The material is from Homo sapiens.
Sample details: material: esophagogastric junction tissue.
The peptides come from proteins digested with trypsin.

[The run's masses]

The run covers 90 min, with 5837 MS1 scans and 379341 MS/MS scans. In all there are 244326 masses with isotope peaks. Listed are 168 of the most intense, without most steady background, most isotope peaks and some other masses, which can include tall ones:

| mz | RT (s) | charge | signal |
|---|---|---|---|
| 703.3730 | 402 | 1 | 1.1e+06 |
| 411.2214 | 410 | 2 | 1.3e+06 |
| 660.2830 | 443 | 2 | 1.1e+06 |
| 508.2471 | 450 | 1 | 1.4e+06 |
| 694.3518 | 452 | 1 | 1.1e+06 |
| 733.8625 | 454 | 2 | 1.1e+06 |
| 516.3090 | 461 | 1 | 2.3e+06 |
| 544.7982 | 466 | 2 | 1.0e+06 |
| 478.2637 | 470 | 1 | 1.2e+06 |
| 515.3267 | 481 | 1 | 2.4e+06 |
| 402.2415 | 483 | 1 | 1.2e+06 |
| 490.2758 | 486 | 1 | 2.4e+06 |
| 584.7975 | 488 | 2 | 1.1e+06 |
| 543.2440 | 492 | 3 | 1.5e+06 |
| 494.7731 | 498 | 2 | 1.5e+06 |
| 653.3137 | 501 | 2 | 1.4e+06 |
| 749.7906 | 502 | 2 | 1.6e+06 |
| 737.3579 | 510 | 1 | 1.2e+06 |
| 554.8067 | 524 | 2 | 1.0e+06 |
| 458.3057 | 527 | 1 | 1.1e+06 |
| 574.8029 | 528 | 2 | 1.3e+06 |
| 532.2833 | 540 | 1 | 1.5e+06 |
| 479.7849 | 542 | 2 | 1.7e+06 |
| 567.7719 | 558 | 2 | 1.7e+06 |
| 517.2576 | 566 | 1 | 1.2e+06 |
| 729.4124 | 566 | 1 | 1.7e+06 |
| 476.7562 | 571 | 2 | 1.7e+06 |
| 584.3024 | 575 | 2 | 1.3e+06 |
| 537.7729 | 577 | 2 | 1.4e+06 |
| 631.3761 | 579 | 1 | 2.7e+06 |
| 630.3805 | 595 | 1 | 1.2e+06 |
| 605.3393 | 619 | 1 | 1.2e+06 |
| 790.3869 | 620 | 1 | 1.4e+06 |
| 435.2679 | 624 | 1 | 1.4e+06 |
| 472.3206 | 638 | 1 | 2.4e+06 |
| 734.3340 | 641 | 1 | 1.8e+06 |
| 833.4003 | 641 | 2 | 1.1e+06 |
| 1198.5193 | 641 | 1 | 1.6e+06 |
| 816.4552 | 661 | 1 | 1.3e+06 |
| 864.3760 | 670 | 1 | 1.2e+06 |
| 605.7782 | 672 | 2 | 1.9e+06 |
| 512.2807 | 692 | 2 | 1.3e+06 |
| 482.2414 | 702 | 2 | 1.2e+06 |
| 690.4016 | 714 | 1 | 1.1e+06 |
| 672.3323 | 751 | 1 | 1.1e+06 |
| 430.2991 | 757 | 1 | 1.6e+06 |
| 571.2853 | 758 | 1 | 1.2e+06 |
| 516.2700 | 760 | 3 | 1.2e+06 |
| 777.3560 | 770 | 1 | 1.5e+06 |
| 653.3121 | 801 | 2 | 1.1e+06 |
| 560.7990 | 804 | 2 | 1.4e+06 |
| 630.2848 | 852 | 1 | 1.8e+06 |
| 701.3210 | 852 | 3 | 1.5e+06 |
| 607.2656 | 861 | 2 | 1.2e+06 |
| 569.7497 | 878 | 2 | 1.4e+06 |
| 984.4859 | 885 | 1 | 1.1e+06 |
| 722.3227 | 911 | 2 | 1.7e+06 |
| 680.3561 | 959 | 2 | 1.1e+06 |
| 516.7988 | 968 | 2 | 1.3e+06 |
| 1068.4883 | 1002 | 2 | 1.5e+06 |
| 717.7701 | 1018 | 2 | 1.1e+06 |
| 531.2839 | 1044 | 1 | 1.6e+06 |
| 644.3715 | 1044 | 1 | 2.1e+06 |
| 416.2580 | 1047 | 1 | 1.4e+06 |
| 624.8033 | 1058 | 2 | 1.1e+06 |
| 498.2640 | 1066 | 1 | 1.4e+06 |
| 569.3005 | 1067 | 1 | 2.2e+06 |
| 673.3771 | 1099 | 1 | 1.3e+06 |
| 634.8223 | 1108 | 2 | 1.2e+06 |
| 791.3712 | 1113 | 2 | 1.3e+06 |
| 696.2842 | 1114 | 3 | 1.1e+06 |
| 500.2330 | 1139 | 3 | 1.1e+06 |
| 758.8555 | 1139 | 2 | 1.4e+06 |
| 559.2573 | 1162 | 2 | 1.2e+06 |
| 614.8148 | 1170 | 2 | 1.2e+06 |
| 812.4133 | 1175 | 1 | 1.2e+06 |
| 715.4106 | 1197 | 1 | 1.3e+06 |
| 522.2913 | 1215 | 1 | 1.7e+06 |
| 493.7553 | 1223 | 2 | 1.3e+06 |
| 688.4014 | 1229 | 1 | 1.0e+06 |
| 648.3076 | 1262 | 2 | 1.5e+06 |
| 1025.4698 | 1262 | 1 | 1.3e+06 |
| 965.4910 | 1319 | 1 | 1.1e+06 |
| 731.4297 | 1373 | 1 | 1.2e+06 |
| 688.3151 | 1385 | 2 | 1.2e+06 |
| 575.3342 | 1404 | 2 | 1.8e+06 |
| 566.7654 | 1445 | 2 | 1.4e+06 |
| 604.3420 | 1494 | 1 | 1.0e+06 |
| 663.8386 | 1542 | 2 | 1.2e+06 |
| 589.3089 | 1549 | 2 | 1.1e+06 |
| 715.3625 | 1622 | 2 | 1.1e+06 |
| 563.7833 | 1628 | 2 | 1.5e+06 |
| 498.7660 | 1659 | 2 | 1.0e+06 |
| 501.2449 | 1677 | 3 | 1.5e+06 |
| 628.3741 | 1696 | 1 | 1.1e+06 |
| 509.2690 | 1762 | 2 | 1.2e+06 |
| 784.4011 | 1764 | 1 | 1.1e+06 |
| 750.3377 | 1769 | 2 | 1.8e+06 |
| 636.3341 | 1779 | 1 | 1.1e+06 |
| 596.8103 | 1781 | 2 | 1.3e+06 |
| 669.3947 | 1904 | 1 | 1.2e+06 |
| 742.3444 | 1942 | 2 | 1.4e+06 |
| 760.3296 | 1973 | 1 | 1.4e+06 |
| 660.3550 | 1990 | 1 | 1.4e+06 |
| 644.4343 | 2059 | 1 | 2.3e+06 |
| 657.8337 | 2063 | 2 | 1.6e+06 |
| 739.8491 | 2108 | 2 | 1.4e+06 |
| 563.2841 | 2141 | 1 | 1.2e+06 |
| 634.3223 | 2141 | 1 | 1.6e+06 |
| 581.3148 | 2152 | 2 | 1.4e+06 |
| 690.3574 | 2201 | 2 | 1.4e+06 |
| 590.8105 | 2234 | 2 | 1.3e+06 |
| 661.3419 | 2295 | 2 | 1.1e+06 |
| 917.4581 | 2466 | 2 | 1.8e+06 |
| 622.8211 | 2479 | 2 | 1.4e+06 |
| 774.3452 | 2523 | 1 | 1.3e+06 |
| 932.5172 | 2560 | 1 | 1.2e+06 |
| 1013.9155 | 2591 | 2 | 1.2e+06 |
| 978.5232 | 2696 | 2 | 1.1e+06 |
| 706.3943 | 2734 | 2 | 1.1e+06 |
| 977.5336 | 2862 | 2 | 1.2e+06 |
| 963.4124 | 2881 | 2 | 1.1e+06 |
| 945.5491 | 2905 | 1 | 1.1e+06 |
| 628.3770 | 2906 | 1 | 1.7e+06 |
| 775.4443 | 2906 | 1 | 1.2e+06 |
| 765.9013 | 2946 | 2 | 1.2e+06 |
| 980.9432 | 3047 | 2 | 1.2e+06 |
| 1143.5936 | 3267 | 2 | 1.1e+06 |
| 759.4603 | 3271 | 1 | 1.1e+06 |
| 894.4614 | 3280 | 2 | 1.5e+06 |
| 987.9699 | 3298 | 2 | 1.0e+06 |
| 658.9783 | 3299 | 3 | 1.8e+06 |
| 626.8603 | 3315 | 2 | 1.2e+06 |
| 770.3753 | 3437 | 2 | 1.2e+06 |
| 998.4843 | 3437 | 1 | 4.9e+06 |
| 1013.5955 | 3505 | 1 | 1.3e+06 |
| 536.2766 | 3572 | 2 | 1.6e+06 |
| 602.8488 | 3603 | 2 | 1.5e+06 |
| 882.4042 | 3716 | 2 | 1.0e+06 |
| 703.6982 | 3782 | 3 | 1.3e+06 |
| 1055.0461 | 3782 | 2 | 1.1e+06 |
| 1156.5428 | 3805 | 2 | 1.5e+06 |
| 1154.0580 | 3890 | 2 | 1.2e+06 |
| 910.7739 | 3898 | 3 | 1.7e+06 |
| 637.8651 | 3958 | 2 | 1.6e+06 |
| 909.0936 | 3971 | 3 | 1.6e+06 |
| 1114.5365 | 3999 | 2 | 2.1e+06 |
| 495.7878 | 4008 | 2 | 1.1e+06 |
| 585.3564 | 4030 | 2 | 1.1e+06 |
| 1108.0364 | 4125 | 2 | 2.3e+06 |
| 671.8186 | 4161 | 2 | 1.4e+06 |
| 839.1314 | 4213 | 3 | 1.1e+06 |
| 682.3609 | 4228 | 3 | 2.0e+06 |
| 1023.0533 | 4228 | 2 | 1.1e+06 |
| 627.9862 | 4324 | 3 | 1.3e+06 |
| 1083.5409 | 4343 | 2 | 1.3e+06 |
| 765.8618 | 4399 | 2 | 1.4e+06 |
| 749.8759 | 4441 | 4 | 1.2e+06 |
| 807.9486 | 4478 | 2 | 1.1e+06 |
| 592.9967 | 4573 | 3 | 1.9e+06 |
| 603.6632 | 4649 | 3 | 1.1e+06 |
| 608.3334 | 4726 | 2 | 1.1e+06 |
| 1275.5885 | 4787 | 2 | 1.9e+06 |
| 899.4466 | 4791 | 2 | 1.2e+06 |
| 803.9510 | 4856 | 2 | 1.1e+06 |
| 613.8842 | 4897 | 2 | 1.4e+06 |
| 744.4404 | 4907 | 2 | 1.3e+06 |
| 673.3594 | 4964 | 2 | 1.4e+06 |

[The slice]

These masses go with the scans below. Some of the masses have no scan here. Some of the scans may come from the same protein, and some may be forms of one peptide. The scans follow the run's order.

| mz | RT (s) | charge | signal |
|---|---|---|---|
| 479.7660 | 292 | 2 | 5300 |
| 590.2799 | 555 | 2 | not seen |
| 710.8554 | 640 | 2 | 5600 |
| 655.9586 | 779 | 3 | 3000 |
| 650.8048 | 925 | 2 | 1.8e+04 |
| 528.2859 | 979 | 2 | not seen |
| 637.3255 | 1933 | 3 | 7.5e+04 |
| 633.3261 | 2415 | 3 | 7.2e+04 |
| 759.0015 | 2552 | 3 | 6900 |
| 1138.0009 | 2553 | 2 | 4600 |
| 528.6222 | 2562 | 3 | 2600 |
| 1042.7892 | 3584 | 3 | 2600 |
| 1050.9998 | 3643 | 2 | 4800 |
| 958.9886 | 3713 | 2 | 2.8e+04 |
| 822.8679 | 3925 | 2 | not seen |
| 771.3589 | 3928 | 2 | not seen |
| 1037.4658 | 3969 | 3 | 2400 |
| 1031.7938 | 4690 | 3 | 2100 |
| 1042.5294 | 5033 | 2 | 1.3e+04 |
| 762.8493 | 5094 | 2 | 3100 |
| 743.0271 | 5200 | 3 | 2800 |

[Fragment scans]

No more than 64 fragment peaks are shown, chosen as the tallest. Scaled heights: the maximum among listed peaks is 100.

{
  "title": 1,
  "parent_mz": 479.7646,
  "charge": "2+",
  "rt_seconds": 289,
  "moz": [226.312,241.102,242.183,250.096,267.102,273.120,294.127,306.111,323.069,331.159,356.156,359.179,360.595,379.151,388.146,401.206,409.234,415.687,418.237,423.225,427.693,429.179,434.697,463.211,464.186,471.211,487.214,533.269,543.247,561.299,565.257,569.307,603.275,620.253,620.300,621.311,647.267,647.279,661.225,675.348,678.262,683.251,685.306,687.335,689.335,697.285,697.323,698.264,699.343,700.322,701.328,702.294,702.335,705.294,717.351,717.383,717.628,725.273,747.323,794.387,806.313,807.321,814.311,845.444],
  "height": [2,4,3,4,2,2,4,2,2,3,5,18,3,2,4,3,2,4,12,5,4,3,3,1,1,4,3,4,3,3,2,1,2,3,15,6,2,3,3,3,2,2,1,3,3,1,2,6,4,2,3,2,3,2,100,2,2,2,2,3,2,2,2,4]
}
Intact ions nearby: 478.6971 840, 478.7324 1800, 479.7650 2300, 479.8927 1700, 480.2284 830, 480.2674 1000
Match: LKPSDKDR - almost certain, 99%
From: Protein kinase C alpha type (PRKCA, P17252)
Fragment matches:
b2: 242.183
y2-17: 273.120
int. SDK: 331.159
y6^2: 359.179
y3: 418.237
y7^2: 423.225
y4: 533.269
y5-17: 603.275
y5: 620.300
y6-18: 699.343
y6-17: 700.322
y6: 717.351
y7: 845.444

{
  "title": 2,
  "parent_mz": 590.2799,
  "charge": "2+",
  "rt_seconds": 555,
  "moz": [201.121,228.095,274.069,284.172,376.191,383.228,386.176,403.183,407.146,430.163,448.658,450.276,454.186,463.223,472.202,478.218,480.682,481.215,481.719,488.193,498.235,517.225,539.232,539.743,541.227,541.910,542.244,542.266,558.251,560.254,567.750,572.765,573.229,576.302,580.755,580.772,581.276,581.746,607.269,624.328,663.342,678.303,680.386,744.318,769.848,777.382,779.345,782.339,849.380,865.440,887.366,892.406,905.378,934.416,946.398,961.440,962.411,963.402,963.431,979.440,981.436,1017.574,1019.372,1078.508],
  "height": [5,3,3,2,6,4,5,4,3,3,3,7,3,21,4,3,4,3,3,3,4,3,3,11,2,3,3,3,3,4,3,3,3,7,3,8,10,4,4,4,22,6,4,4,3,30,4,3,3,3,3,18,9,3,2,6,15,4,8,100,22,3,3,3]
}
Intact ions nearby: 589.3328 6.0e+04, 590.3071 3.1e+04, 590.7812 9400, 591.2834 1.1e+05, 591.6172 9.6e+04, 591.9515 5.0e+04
Match: TVSDNSLSNSR - almost certain, 99%
From: Formin-binding protein 1 (FNBP1, Q96RU3)
Fragment matches:
b2: 201.121
y3: 376.191
b4: 403.183
y4: 463.223
y9-18^2: 481.215
y9-17^2: 481.719
b5: 517.225
y5: 576.302
precursor-18^2: 581.276
y6: 663.342
y7: 777.382
y8: 892.406
y9-18: 961.440
y9-17: 962.411
y9: 979.440
y10: 1078.508

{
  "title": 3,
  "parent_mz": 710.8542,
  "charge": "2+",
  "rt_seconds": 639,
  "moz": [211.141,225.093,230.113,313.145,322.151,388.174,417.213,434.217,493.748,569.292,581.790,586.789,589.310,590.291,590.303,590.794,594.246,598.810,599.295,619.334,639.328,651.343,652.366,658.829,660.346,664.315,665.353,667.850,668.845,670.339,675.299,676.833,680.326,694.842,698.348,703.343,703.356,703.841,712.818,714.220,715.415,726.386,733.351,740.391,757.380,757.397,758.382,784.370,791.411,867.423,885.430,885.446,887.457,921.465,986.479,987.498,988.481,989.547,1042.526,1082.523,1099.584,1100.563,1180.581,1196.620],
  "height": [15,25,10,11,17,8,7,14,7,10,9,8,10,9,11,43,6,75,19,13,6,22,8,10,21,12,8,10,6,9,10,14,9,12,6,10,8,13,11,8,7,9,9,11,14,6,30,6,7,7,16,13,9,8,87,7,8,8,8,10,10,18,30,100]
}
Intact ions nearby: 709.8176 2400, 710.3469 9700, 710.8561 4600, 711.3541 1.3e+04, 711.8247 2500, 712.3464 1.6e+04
Match: SHPLTQSAVMGHR - almost certain, 99%
From: Cytochrome b-245 chaperone 1 (CYBC1, Q9BQA9)
Fragment matches:
int. TQ: 230.113
b3: 322.151
y8-18^2: 434.217
y9^2: 493.748
y11-17^2: 590.303
y11^2: 598.810
y12-17^2: 658.829
y6: 670.339
b7-18: 733.351
y7: 757.380
y8-18: 867.423
y8: 885.430
b9: 921.465
y9: 986.479
y10-17: 1082.523
y10: 1099.584
y11: 1196.620

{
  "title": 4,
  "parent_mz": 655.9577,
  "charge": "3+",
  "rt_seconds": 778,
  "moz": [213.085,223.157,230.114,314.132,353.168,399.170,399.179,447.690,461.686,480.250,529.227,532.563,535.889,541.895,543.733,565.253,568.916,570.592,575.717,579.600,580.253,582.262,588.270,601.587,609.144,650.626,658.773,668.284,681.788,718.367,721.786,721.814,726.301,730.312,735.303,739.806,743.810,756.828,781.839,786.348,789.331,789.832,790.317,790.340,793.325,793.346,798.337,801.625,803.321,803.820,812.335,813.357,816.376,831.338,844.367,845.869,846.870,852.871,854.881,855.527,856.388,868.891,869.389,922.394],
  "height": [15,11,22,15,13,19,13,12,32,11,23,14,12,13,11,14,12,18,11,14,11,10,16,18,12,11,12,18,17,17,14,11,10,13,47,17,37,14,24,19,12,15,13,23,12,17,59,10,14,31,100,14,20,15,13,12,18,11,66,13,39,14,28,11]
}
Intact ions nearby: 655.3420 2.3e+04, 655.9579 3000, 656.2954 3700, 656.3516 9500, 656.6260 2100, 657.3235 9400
Match: FNHEQHEYYHTHIPN - almost certain, 98%
From: Formin-binding protein 1 (FNBP1, Q96RU3)
Fragment matches:
y2-17: 213.085
y2: 230.114
b3: 399.179
b7^2: 461.686
y4: 480.250
y6: 718.367
b11-17^2: 735.303
b11^2: 743.810
b6: 793.346
b12-18^2: 803.321
b12-17^2: 803.820
b12^2: 812.335
y13-17^2: 844.367
y13^2: 852.871
b13^2: 868.891
b13^2 M+1: 869.389
b7: 922.394

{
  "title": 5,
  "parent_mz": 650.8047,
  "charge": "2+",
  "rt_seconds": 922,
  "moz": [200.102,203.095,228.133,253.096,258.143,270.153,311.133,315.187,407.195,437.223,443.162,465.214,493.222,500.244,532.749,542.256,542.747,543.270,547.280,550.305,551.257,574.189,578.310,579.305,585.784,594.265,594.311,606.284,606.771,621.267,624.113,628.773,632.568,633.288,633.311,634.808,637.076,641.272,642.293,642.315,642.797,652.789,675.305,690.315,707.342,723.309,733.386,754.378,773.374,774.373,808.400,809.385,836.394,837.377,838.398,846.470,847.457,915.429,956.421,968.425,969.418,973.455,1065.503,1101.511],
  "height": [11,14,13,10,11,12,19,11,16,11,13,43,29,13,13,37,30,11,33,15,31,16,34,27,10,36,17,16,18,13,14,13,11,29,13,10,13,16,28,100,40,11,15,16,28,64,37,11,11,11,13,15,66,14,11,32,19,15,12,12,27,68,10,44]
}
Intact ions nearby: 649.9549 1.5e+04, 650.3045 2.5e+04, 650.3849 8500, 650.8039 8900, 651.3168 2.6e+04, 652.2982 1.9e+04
Match: AQQHIETC(+57.02)WK - almost certain, 99%
From: Formin-binding protein 1 (FNBP1, Q96RU3)
Fragment matches:
b2: 200.102
b3-17: 311.133
a4: 437.223
b4: 465.214
y3: 493.222
y8-18^2: 542.256
y8-17^2: 542.747
a5: 550.305
y8^2: 551.257
b5: 578.310
y4: 594.265
y9-18^2: 606.284
y9-17^2: 606.771
precursor-17^2: 642.293
precursor-17^2 M+1: 642.797
b6-17: 690.315
b6: 707.342
y5: 723.309
b7: 808.400
y6: 836.394
y7-17: 956.421
b8: 968.425
y7: 973.455
y8: 1101.511

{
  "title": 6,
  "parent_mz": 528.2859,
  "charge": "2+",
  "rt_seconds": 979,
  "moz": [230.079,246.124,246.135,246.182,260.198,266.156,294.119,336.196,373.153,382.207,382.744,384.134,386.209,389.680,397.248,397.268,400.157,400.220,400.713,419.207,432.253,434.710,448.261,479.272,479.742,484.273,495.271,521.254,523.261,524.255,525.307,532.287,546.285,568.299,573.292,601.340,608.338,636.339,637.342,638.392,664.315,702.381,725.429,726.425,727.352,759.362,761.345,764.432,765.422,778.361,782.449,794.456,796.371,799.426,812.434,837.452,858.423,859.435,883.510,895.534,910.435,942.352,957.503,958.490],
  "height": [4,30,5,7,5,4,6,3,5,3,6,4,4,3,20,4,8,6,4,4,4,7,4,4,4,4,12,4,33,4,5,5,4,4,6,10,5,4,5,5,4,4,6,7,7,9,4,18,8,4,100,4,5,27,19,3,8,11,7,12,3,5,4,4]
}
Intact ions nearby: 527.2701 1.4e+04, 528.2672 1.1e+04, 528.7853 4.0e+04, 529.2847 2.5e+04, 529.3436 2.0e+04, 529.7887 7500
Match: C(+57.02)IGSIQHLK - more likely than not, 75%; alternatively C(+57.02)IGSLQHIK - less likely, 10%; alternatively C(+57.02)LGSIQHLK - less likely, 10%
These differ only by I and L, which have the same mass.
From: ABC-type organic anion transporter ABCA8 (ABCA8, O94911) (or a close relative)
Fragment matches (top candidate):
a2: 246.124
y2: 260.198
b7-18^2: 389.680
y3: 397.248
b4-18: 400.157
y8^2: 448.261
y4: 525.307
y5: 638.392
y6: 725.429
y7-18: 764.432
y7-17: 765.422
b7-18: 778.361
y7: 782.449
b7: 796.371
y8: 895.534

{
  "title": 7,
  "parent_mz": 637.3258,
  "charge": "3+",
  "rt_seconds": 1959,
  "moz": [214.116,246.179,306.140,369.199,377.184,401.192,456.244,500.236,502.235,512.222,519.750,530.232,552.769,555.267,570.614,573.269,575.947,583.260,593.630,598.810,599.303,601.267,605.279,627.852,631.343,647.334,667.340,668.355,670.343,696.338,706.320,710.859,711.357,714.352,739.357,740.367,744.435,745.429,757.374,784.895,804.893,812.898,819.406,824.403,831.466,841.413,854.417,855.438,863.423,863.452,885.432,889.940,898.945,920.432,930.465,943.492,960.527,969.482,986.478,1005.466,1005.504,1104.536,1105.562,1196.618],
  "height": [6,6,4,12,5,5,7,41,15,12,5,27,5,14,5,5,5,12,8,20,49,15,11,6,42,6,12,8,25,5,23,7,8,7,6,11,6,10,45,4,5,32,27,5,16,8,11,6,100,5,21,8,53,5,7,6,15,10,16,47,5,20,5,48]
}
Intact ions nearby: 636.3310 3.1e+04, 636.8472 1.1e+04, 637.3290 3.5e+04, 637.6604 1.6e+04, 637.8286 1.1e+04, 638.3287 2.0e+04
Against scan 3, the neutral mass is about 489.26 Da heavier. Recurring here: scan 3's y6, y7, y8, y9, y11 and y11^2.
Match: LATGFSHPLTQSAVMGHR - almost certain, 99%
From: Cytochrome b-245 chaperone 1 (CYBC1, Q9BQA9)
Fragment matches:
y3: 369.199
y4: 500.236
y16^3: 575.947
y11^2: 598.810
y5: 599.303
b13-18^2: 647.334
y12^2: 667.340
y6: 670.343
b7-18: 696.338
y13^2: 710.859
y13^2 M+1: 711.357
b7: 714.352
y7-18: 739.357
y7: 757.374
y15^2: 812.898
y16-18^2: 854.417
y16^2: 863.423
y8: 885.432
y17-18^2: 889.940
y17^2: 898.945
y9: 986.478
y11: 1196.618
Probable co-eluting peptide: VAVGELTDEDVK, charge 2, m/z 637.82; its peaks: y2 246.179, b5 456.244, y5 605.279, y6 706.320, y7 819.406, y9 1005.466, y10 1104.536

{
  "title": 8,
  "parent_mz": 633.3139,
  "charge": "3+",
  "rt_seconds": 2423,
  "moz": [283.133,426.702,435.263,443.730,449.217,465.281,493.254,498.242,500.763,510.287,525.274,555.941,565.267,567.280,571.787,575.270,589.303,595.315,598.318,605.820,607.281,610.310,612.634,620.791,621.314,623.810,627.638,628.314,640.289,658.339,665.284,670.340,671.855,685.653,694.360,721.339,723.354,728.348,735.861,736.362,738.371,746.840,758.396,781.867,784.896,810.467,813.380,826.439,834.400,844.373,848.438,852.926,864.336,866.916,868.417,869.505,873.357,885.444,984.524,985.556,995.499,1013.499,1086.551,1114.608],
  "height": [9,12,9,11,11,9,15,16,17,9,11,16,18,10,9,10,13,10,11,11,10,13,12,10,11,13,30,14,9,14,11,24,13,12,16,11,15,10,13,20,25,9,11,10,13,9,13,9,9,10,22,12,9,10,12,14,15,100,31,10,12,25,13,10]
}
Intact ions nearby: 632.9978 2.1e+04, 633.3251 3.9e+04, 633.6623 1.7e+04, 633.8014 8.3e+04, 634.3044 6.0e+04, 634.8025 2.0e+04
Match: DSKPHFTTVFQNSVYK - almost certain, 99%
From: Protein C-mannosyl-transferase DPY19L1 (DPY19L1, Q2PZI1)
Fragment matches:
b5^2: 283.133
b9-18^2: 498.242
b5: 565.267
b10-18^2: 571.787
y5: 610.310
precursor-17^3: 627.638
y11-18^2: 658.339
y6-17: 721.339
y12^2: 735.861
b13-18^2: 736.362
y6: 738.371
b7: 813.380
y14^2: 848.438
y7-17: 868.417
y7: 885.444
y8: 984.524
b9-18: 995.499
b9: 1013.499

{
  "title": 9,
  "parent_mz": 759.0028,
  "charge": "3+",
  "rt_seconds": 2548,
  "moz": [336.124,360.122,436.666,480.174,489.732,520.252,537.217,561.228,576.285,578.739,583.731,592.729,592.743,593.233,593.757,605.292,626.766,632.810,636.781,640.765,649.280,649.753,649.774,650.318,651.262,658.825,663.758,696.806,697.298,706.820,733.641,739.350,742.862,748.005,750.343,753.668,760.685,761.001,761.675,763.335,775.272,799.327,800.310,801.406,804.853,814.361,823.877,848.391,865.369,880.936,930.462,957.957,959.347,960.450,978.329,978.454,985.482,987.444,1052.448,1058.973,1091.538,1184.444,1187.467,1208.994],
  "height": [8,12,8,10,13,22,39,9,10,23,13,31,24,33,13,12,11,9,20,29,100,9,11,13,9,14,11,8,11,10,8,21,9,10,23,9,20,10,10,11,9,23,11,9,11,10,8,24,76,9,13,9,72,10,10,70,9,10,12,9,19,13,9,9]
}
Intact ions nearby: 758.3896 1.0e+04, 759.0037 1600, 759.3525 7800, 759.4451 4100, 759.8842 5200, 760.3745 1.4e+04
Match: SSAETHADC(+57.02)PQLLDTEDMVR - highly likely, 90%
From: Isoform B2 of Smoothelin (SMTN, P53814-5) (or a close relative)
Fragment matches:
b9^2: 480.174
y8^2: 489.732
y4: 520.252
b11-18^2: 583.731
b11^2: 592.729
b11^2 M+1: 593.233
b12-17^2: 640.765
b12^2: 649.280
y11-17^2: 650.318
y11^2: 658.825
b13-18^2: 696.806
b13-17^2: 697.298
y6: 750.343
b14^2: 763.335
b8: 799.327
b15-18^2: 804.853
y7: 865.369
b9: 959.347
y8-18: 960.450
y8: 978.454
y9: 1091.538
b11: 1184.444

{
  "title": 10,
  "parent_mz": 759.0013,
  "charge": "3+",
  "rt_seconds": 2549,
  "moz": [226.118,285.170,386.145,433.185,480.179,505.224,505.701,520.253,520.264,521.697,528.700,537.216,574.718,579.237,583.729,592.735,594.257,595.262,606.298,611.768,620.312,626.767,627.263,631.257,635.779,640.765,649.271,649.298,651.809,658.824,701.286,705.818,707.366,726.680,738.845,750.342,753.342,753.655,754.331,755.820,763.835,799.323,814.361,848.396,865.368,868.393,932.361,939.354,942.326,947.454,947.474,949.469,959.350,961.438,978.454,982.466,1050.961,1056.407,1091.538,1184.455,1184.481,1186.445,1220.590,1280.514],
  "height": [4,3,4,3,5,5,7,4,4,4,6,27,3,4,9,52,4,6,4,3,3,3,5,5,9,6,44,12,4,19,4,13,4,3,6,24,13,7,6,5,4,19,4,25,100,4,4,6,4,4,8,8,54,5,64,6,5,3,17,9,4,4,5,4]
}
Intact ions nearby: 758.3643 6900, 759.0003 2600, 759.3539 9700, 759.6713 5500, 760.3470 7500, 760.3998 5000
The same precursor as scan 9 and at about the same time. The peaks in common include scan 9's b11^2, b12^2, y4, y6, y7, y8, y9 and y11^2.
Match: SSAETHADC(+57.02)PQLLDTEDMVR - almost certain, 99%
From: Isoform B2 of Smoothelin (SMTN, P53814-5) (or a close relative)
Fragment matches:
int. PQ: 226.118
int. C(+57.02)PQ: 386.145
y7^2: 433.185
b9^2: 480.179
y4: 520.253
b10^2: 528.700
b11-18^2: 583.729
b11^2: 592.735
b12-17^2: 640.765
b12^2: 649.271
y5: 649.298
y11^2: 658.824
b13^2: 705.818
y12^2: 738.845
y6: 750.342
b14-18^2: 754.331
b8: 799.323
y7: 865.368
b9: 959.350
y8-17: 961.438
y8: 978.454
b19^2: 1050.961
b10: 1056.407
y9: 1091.538
b11: 1184.455
b12-17: 1280.514

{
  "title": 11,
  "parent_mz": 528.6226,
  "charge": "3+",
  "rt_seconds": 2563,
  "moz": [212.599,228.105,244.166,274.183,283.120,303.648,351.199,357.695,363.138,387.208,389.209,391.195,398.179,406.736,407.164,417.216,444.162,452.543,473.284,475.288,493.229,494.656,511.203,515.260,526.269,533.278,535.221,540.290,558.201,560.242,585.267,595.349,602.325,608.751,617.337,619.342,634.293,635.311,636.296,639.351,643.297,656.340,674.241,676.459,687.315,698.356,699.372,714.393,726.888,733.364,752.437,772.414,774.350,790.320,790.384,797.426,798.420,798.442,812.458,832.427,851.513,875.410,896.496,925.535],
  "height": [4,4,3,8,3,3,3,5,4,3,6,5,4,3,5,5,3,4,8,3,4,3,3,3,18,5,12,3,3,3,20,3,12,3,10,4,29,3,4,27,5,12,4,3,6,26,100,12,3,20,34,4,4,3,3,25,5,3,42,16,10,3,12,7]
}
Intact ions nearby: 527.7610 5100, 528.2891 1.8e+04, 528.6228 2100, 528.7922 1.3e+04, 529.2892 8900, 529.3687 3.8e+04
Match: (+26.02)-AGHDQVVVLLHDVR - more likely than not, 75%
From: Cytochrome b-245 chaperone 1 (CYBC1, Q9BQA9), if the peptide is right
Fragment matches:
y2: 274.183
y3: 389.209
b4: 407.164
y4: 526.269
b5: 535.221
b6: 634.293
y5: 639.351
b7: 733.364
y6: 752.437
b8: 832.427
y7: 851.513

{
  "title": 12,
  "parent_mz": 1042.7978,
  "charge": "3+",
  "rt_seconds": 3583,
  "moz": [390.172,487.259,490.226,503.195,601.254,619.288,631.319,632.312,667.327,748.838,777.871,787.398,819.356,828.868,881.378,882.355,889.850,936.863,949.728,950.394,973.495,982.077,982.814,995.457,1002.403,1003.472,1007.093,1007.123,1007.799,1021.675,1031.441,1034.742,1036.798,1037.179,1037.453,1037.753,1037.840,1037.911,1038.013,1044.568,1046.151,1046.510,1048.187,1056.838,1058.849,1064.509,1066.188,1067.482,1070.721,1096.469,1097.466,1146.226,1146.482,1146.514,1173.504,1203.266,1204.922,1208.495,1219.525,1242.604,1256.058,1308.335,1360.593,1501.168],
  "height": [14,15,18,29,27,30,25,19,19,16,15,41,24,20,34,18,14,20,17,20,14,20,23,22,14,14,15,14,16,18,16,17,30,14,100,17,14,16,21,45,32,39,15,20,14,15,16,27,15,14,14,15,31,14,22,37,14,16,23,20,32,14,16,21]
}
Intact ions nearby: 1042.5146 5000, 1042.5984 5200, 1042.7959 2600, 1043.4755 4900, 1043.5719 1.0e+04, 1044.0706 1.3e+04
Match: QNFEVAFSSAETHADC(+57.02)PQLLDTEDM(+15.99)VR - about even, 60%
From: Isoform B2 of Smoothelin (SMTN, P53814-5) (or a close relative), if the peptide is right
Fragment matches:
b3: 390.172
b5-17: 601.254
b7-17: 819.356
y7: 881.378
precursor-18^3: 1036.798
y21^2: 1219.525
y24-17^2: 1360.593

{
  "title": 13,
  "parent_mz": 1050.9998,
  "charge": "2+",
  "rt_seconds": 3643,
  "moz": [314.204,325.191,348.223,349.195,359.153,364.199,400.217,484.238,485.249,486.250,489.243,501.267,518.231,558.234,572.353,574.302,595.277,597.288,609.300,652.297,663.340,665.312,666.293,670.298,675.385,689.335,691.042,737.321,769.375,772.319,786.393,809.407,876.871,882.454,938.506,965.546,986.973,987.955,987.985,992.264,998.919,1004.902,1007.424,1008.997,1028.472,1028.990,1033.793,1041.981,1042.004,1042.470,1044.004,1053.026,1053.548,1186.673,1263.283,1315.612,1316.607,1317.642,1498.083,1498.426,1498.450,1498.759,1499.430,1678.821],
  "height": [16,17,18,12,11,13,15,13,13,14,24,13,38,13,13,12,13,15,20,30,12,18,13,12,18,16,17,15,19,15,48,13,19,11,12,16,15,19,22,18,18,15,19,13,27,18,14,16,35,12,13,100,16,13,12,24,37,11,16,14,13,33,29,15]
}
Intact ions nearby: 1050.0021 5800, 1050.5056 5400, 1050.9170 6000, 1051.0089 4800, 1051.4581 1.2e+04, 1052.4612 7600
Match: QLSATEGVPQVYYFGPC(+57.02)GK - highly likely, 90%
From: Casein kinase I isoform gamma-2 (CSNK1G2, P78368)
Fragment matches:
int. ATEG: 359.153
b4: 400.217
b5-17: 484.238
b5: 501.267
y5: 518.231
y6: 665.312
b7-17: 670.298
b8-17: 769.375
b8: 786.393
y18^2: 986.973
precursor-18^2: 1042.004
y11: 1315.612
y11 M+1: 1316.607

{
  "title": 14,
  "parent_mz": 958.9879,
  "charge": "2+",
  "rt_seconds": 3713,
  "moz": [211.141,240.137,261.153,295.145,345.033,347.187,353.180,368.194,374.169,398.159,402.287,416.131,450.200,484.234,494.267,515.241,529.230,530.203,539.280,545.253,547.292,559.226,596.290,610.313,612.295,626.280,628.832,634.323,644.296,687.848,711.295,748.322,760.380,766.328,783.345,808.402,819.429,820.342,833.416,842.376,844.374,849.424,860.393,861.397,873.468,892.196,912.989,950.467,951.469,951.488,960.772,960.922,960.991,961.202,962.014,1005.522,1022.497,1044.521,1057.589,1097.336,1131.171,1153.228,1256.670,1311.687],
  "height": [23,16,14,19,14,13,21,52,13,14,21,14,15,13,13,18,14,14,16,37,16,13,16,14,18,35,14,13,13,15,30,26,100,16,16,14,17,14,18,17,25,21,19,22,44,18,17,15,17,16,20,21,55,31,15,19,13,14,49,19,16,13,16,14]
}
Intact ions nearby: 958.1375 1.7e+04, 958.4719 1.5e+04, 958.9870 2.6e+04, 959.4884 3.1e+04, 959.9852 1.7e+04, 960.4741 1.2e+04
Match: STINESDIAILGEVQAEK - highly likely, 90%
From: ABC-type organic anion transporter ABCA8 (ABCA8, O94911)
Fragment matches:
y3: 347.187
b5: 545.253
y7: 760.380
y15^2: 808.402
b8-18: 842.376
b8: 860.393
b8 M+1: 861.397
y8: 873.468
precursor-17^2: 950.467
b10: 1044.521
y10: 1057.589

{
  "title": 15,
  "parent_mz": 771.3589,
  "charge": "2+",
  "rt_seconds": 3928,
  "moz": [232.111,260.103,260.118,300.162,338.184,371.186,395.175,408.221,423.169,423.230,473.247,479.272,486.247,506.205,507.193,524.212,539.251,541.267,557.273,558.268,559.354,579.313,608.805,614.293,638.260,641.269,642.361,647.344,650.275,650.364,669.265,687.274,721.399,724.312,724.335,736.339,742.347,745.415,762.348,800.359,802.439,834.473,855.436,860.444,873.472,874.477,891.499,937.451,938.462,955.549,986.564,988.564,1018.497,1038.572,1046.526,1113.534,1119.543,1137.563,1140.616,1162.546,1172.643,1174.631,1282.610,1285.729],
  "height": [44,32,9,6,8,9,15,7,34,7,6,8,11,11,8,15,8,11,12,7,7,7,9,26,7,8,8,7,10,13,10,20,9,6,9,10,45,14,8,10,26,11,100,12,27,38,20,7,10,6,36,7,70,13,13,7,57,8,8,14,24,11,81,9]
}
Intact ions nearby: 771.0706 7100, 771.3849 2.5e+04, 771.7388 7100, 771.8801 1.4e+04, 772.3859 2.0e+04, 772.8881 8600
Match: C(+57.02)VYTYIQEFYR - almost certain, 99%
From: Isoform B2 of Smoothelin (SMTN, P53814-5)
Fragment matches:
a2: 232.111
b2: 260.103
y2: 338.184
a3: 395.175
b3: 423.169
b4-18: 506.205
b4: 524.212
int. YTYI: 541.267
y4: 614.293
b5-18: 669.265
b5: 687.274
y5-18: 724.335
y5: 742.347
precursor-18^2: 762.348
b6: 800.359
y6: 855.436
y7: 1018.497
y8: 1119.543
y9: 1282.610
Probable co-eluting peptide: EQLWLANEGLITR, charge 2, m/z 771.92; its peaks: b4 557.273, y5 559.354, y7 802.439, y8 873.472, y9 986.564, y10 1172.643, y11 1285.729

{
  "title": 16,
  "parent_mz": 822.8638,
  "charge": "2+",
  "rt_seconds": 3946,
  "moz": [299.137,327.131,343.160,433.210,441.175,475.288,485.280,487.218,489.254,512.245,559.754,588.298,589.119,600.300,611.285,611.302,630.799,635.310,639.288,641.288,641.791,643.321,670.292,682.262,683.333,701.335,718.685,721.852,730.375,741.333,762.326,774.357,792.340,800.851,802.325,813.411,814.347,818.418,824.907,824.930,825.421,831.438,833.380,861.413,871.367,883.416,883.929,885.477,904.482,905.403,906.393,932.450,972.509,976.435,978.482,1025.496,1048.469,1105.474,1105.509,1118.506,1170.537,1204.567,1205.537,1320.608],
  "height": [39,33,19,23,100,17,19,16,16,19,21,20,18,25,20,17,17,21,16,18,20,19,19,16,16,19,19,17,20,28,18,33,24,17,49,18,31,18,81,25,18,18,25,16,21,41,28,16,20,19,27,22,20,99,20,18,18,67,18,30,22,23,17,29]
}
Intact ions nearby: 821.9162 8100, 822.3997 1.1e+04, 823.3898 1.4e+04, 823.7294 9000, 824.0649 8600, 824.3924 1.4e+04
Match: YYNVEAMYC(+57.02)YLR - almost certain, 99%
From: Nonsense-mediated mRNA decay factor SMG5 (SMG5, Q9UPR3)
Fragment matches:
a2: 299.137
b2: 327.131
int. NVE: 343.160
b3: 441.175
y4: 611.302
y11^2: 741.333
y5: 774.357
precursor-17^2: 814.347
b7: 871.367
y6: 905.403
y7: 976.435
y8: 1105.474
y9: 1204.567

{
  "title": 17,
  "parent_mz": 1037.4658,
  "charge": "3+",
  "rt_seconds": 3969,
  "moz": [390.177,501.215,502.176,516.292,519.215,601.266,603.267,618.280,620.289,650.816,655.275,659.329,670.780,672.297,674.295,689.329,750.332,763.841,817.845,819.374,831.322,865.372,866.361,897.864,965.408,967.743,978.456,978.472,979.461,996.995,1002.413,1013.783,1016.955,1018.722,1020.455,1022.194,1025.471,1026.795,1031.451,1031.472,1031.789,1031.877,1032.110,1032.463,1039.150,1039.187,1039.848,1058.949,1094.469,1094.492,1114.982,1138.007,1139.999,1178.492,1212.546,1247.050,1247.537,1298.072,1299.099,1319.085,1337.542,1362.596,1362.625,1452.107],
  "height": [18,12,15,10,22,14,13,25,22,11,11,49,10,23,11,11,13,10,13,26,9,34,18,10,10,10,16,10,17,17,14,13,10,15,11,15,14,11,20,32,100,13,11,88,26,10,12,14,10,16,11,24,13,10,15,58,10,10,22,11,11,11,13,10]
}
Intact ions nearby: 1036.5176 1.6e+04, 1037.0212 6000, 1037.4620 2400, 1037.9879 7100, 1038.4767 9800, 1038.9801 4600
Against scan 9, this peptide measures about 835.39 Da heavier. The peaks in common include scan 9's y6, y7 and y8. Shifted by that mass, divided by the ion's charge: scan 9's b9^2 to 897.864 (b16^2 here).
Match: QNFEVAFSSAETHADC(+57.02)PQLLDTEDMVR - highly likely, 90%
From: Isoform B2 of Smoothelin (SMTN, P53814-5) (or a close relative)
Fragment matches:
b3: 390.177
b4-18: 501.215
b4: 519.215
b5-17: 601.266
b5: 618.280
b6-17: 672.297
b6: 689.329
y6: 750.332
b15^2: 817.845
b7-17: 819.374
y7: 865.372
b16^2: 897.864
y8: 978.456
y8 M+1: 979.461
precursor-18^3: 1031.472
precursor-17^3: 1031.789
y19^2: 1094.492
b20-17^2: 1114.982
y20^2: 1138.007
y22^2: 1247.050

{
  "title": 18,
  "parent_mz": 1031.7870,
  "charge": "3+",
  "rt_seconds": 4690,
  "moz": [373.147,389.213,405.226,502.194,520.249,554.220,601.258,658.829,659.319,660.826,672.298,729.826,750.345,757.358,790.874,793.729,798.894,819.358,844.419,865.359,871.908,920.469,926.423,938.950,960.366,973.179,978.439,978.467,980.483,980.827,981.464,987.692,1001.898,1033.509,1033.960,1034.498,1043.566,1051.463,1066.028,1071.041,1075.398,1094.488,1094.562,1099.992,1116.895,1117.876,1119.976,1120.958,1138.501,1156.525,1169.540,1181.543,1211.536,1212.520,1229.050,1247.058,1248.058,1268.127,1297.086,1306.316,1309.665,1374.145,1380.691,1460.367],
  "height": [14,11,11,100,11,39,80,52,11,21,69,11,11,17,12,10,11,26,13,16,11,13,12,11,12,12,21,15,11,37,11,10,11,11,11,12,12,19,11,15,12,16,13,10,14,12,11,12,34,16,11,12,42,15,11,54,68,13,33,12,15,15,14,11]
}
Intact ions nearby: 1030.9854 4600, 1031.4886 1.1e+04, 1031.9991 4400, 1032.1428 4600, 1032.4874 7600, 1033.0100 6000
Relative to scan 17, the neutral mass is about 17.04 Da lighter. Shared peaks include that scan's y6, y7, y8, y19^2 and y22^2. Shifted by that mass: that scan's b3 to 373.147, b6 to 672.298.
Match: (-17.03)-QNFEVAFSSAETHADC(+57.02)PQLLDTEDMVR - almost certain, 99%
From: Isoform B2 of Smoothelin (SMTN, P53814-5) (or a close relative)
Fragment matches:
b3: 373.147
y3: 405.226
b4: 502.194
y4: 520.249
b5: 601.258
y11^2: 658.829
b6: 672.298
y12-18^2: 729.826
y6: 750.345
b7: 819.358
y7: 865.359
y8: 978.467
b18^2: 1001.898
y19^2: 1094.488
y21^2: 1211.536
y22^2: 1247.058

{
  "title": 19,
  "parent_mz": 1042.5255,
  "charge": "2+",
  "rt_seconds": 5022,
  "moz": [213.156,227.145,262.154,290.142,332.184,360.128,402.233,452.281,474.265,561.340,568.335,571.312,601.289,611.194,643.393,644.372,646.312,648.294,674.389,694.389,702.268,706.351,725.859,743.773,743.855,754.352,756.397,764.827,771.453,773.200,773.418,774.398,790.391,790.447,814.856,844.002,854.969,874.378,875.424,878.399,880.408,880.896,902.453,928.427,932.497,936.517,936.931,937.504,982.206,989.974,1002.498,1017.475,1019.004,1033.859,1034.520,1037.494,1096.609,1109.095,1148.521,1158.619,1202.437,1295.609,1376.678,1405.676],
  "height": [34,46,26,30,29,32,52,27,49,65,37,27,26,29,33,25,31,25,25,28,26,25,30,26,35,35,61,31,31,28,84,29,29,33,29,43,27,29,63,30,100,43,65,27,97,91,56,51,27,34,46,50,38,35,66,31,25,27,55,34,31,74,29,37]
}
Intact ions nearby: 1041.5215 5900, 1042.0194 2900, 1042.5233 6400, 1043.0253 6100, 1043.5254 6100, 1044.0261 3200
Match: VILFSTQFMDEADILADR - highly likely, 90%
From: ABC-type organic anion transporter ABCA8 (ABCA8, O94911)
Fragment matches:
b2: 213.156
y2: 290.142
y4: 474.265
b6-18: 643.393
y11^2: 648.294
y13-17^2: 754.352
y7-17: 756.397
b7-18: 771.453
y7: 773.418
y8: 902.453
b8: 936.517
y9: 1017.475
y10: 1148.521
y11: 1295.609

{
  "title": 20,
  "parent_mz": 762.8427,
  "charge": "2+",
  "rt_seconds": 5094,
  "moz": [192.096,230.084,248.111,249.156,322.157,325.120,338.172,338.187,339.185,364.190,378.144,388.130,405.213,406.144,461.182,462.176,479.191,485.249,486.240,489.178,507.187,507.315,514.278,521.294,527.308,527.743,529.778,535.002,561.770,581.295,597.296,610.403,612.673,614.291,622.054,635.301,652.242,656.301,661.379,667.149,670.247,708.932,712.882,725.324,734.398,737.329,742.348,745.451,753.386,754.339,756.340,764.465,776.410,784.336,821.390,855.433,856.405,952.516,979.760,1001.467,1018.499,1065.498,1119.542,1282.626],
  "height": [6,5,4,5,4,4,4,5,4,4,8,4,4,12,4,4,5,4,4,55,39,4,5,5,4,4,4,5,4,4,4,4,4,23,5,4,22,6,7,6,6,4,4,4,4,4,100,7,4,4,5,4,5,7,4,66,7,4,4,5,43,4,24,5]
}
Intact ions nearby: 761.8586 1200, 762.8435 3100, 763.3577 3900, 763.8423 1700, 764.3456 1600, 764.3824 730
Against scan 15, this peptide measures about 17.03 Da lighter. Shared peaks include that scan's y2, y4, y5, y6, y7, y8 and y9. Moved by the same mass: that scan's b3 to 406.144, b4 to 507.187, b5 to 670.247.
Match: C(+39.99)VYTYIQEFYR - more likely than not, 75%
From: Isoform B2 of Smoothelin (SMTN, P53814-5), if the peptide is right
Fragment matches:
y2: 338.187
a3: 378.144
b3-18: 388.130
int. YIQ: 405.213
b3: 406.144
a4: 479.191
y3: 485.249
b4-18: 489.178
b4: 507.187
y4: 614.291
b5-18: 652.242
b5: 670.247
y5-17: 725.324
y5: 742.348
precursor-17^2: 754.339
y6: 855.433
y7-17: 1001.467
y7: 1018.499
y8: 1119.542
y9: 1282.626

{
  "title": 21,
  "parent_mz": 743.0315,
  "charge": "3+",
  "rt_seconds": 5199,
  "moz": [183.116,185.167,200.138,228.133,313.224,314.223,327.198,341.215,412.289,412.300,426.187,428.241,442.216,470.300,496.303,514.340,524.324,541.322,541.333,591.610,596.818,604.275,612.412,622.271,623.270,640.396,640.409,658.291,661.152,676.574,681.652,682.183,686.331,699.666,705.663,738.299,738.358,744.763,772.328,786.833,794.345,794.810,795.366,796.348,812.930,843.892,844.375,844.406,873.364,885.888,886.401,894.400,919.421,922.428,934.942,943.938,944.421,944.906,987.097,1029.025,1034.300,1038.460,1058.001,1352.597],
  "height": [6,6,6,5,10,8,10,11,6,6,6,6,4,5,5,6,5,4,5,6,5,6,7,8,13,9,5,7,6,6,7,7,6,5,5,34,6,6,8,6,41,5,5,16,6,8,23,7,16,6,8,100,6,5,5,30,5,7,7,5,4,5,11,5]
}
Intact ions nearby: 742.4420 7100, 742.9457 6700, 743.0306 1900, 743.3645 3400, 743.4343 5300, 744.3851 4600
Match: LGGLVTVLC(+57.02)FFFNHGEC(+57.02)TR - highly likely, 90%
From: Protein C-mannosyl-transferase DPY19L1 (DPY19L1, Q2PZI1)
Fragment matches:
a3: 200.138
b3: 228.133
a4: 313.224
b4: 341.215
int. FFF: 442.216
b6: 541.333
a7: 612.412
y5: 622.271
b7: 640.409
y17^3: 686.331
y12^2: 794.345
y13^2: 843.892
y7: 873.364
y14-17^2: 885.888
y14^2: 894.400
y15-18^2: 934.942
y15^2: 943.938

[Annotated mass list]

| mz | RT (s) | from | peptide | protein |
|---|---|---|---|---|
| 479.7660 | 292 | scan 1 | LKPSDKDR | PRKCA |
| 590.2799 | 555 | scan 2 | TVSDNSLSNSR | FNBP1 |
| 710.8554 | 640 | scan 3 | SHPLTQSAVMGHR | CYBC1 |
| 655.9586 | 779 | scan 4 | FNHEQHEYYHTHIPN | FNBP1 |
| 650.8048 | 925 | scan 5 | AQQHIETC(+57.02)WK | FNBP1 |
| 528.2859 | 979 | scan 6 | C(+57.02)IGSIQHLK (I or L uncertain) | ABCA8 (or a close relative) |
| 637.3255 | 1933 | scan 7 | LATGFSHPLTQSAVMGHR | CYBC1 |
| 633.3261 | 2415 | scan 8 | DSKPHFTTVFQNSVYK | DPY19L1 |
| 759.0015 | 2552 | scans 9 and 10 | SSAETHADC(+57.02)PQLLDTEDMVR | SMTN (or a close relative) |
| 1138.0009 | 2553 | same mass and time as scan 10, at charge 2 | SSAETHADC(+57.02)PQLLDTEDMVR | SMTN (or a close relative) |
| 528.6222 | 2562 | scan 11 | (+26.02)-AGHDQVVVLLHDVR (uncertain) | CYBC1, if the peptide is right |
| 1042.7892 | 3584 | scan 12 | QNFEVAFSSAETHADC(+57.02)PQLLDTEDM(+15.99)VR (uncertain) | SMTN (or a close relative), if the peptide is right |
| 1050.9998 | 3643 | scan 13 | QLSATEGVPQVYYFGPC(+57.02)GK | CSNK1G2 |
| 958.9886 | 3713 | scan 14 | STINESDIAILGEVQAEK | ABCA8 |
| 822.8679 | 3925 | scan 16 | YYNVEAMYC(+57.02)YLR | SMG5 |
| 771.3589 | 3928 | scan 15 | C(+57.02)VYTYIQEFYR | SMTN |
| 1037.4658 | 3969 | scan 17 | QNFEVAFSSAETHADC(+57.02)PQLLDTEDMVR | SMTN (or a close relative) |
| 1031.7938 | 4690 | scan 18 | (-17.03)-QNFEVAFSSAETHADC(+57.02)PQLLDTEDMVR | SMTN (or a close relative) |
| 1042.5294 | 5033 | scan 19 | VILFSTQFMDEADILADR | ABCA8 |
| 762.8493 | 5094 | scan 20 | C(+39.99)VYTYIQEFYR (uncertain) | SMTN, if the peptide is right |
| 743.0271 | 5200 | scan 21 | LGGLVTVLC(+57.02)FFFNHGEC(+57.02)TR | DPY19L1 |

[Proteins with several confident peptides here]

- Scans 2, 4 and 5: 3 peptides of Formin-binding protein 1 (FNBP1, Q96RU3). These scans cover residues 123-132, 197-211 and 294-304 of its 617 residues.
- Scans 3 and 7: 2 peptides of Cytochrome b-245 chaperone 1 (CYBC1, Q9BQA9). These scans cover residues 130-147 of its 187 residues. Scan 11 may belong here too.
- Scans 6, 14 and 19: 3 peptides of ABC-type organic anion transporter ABCA8 (ABCA8, O94911). These scans cover residues 667-684, 794-811 and 1498-1506 of its 1621 residues. 1 of the peptides could also come from a close relative.
- Scans 8 and 21: 2 peptides of Protein C-mannosyl-transferase DPY19L1 (DPY19L1, Q2PZI1). These scans cover residues 186-204 and 653-668 of its 675 residues.
- Scans 9, 10, 15, 17 and 18: 3 peptides of Isoform B2 of Smoothelin (SMTN, P53814-5). These scans cover residues 858-884 and 892-902 of its 915 residues. 2 of the peptides could also come from a close relative. Scans 12 and 20 may belong here too.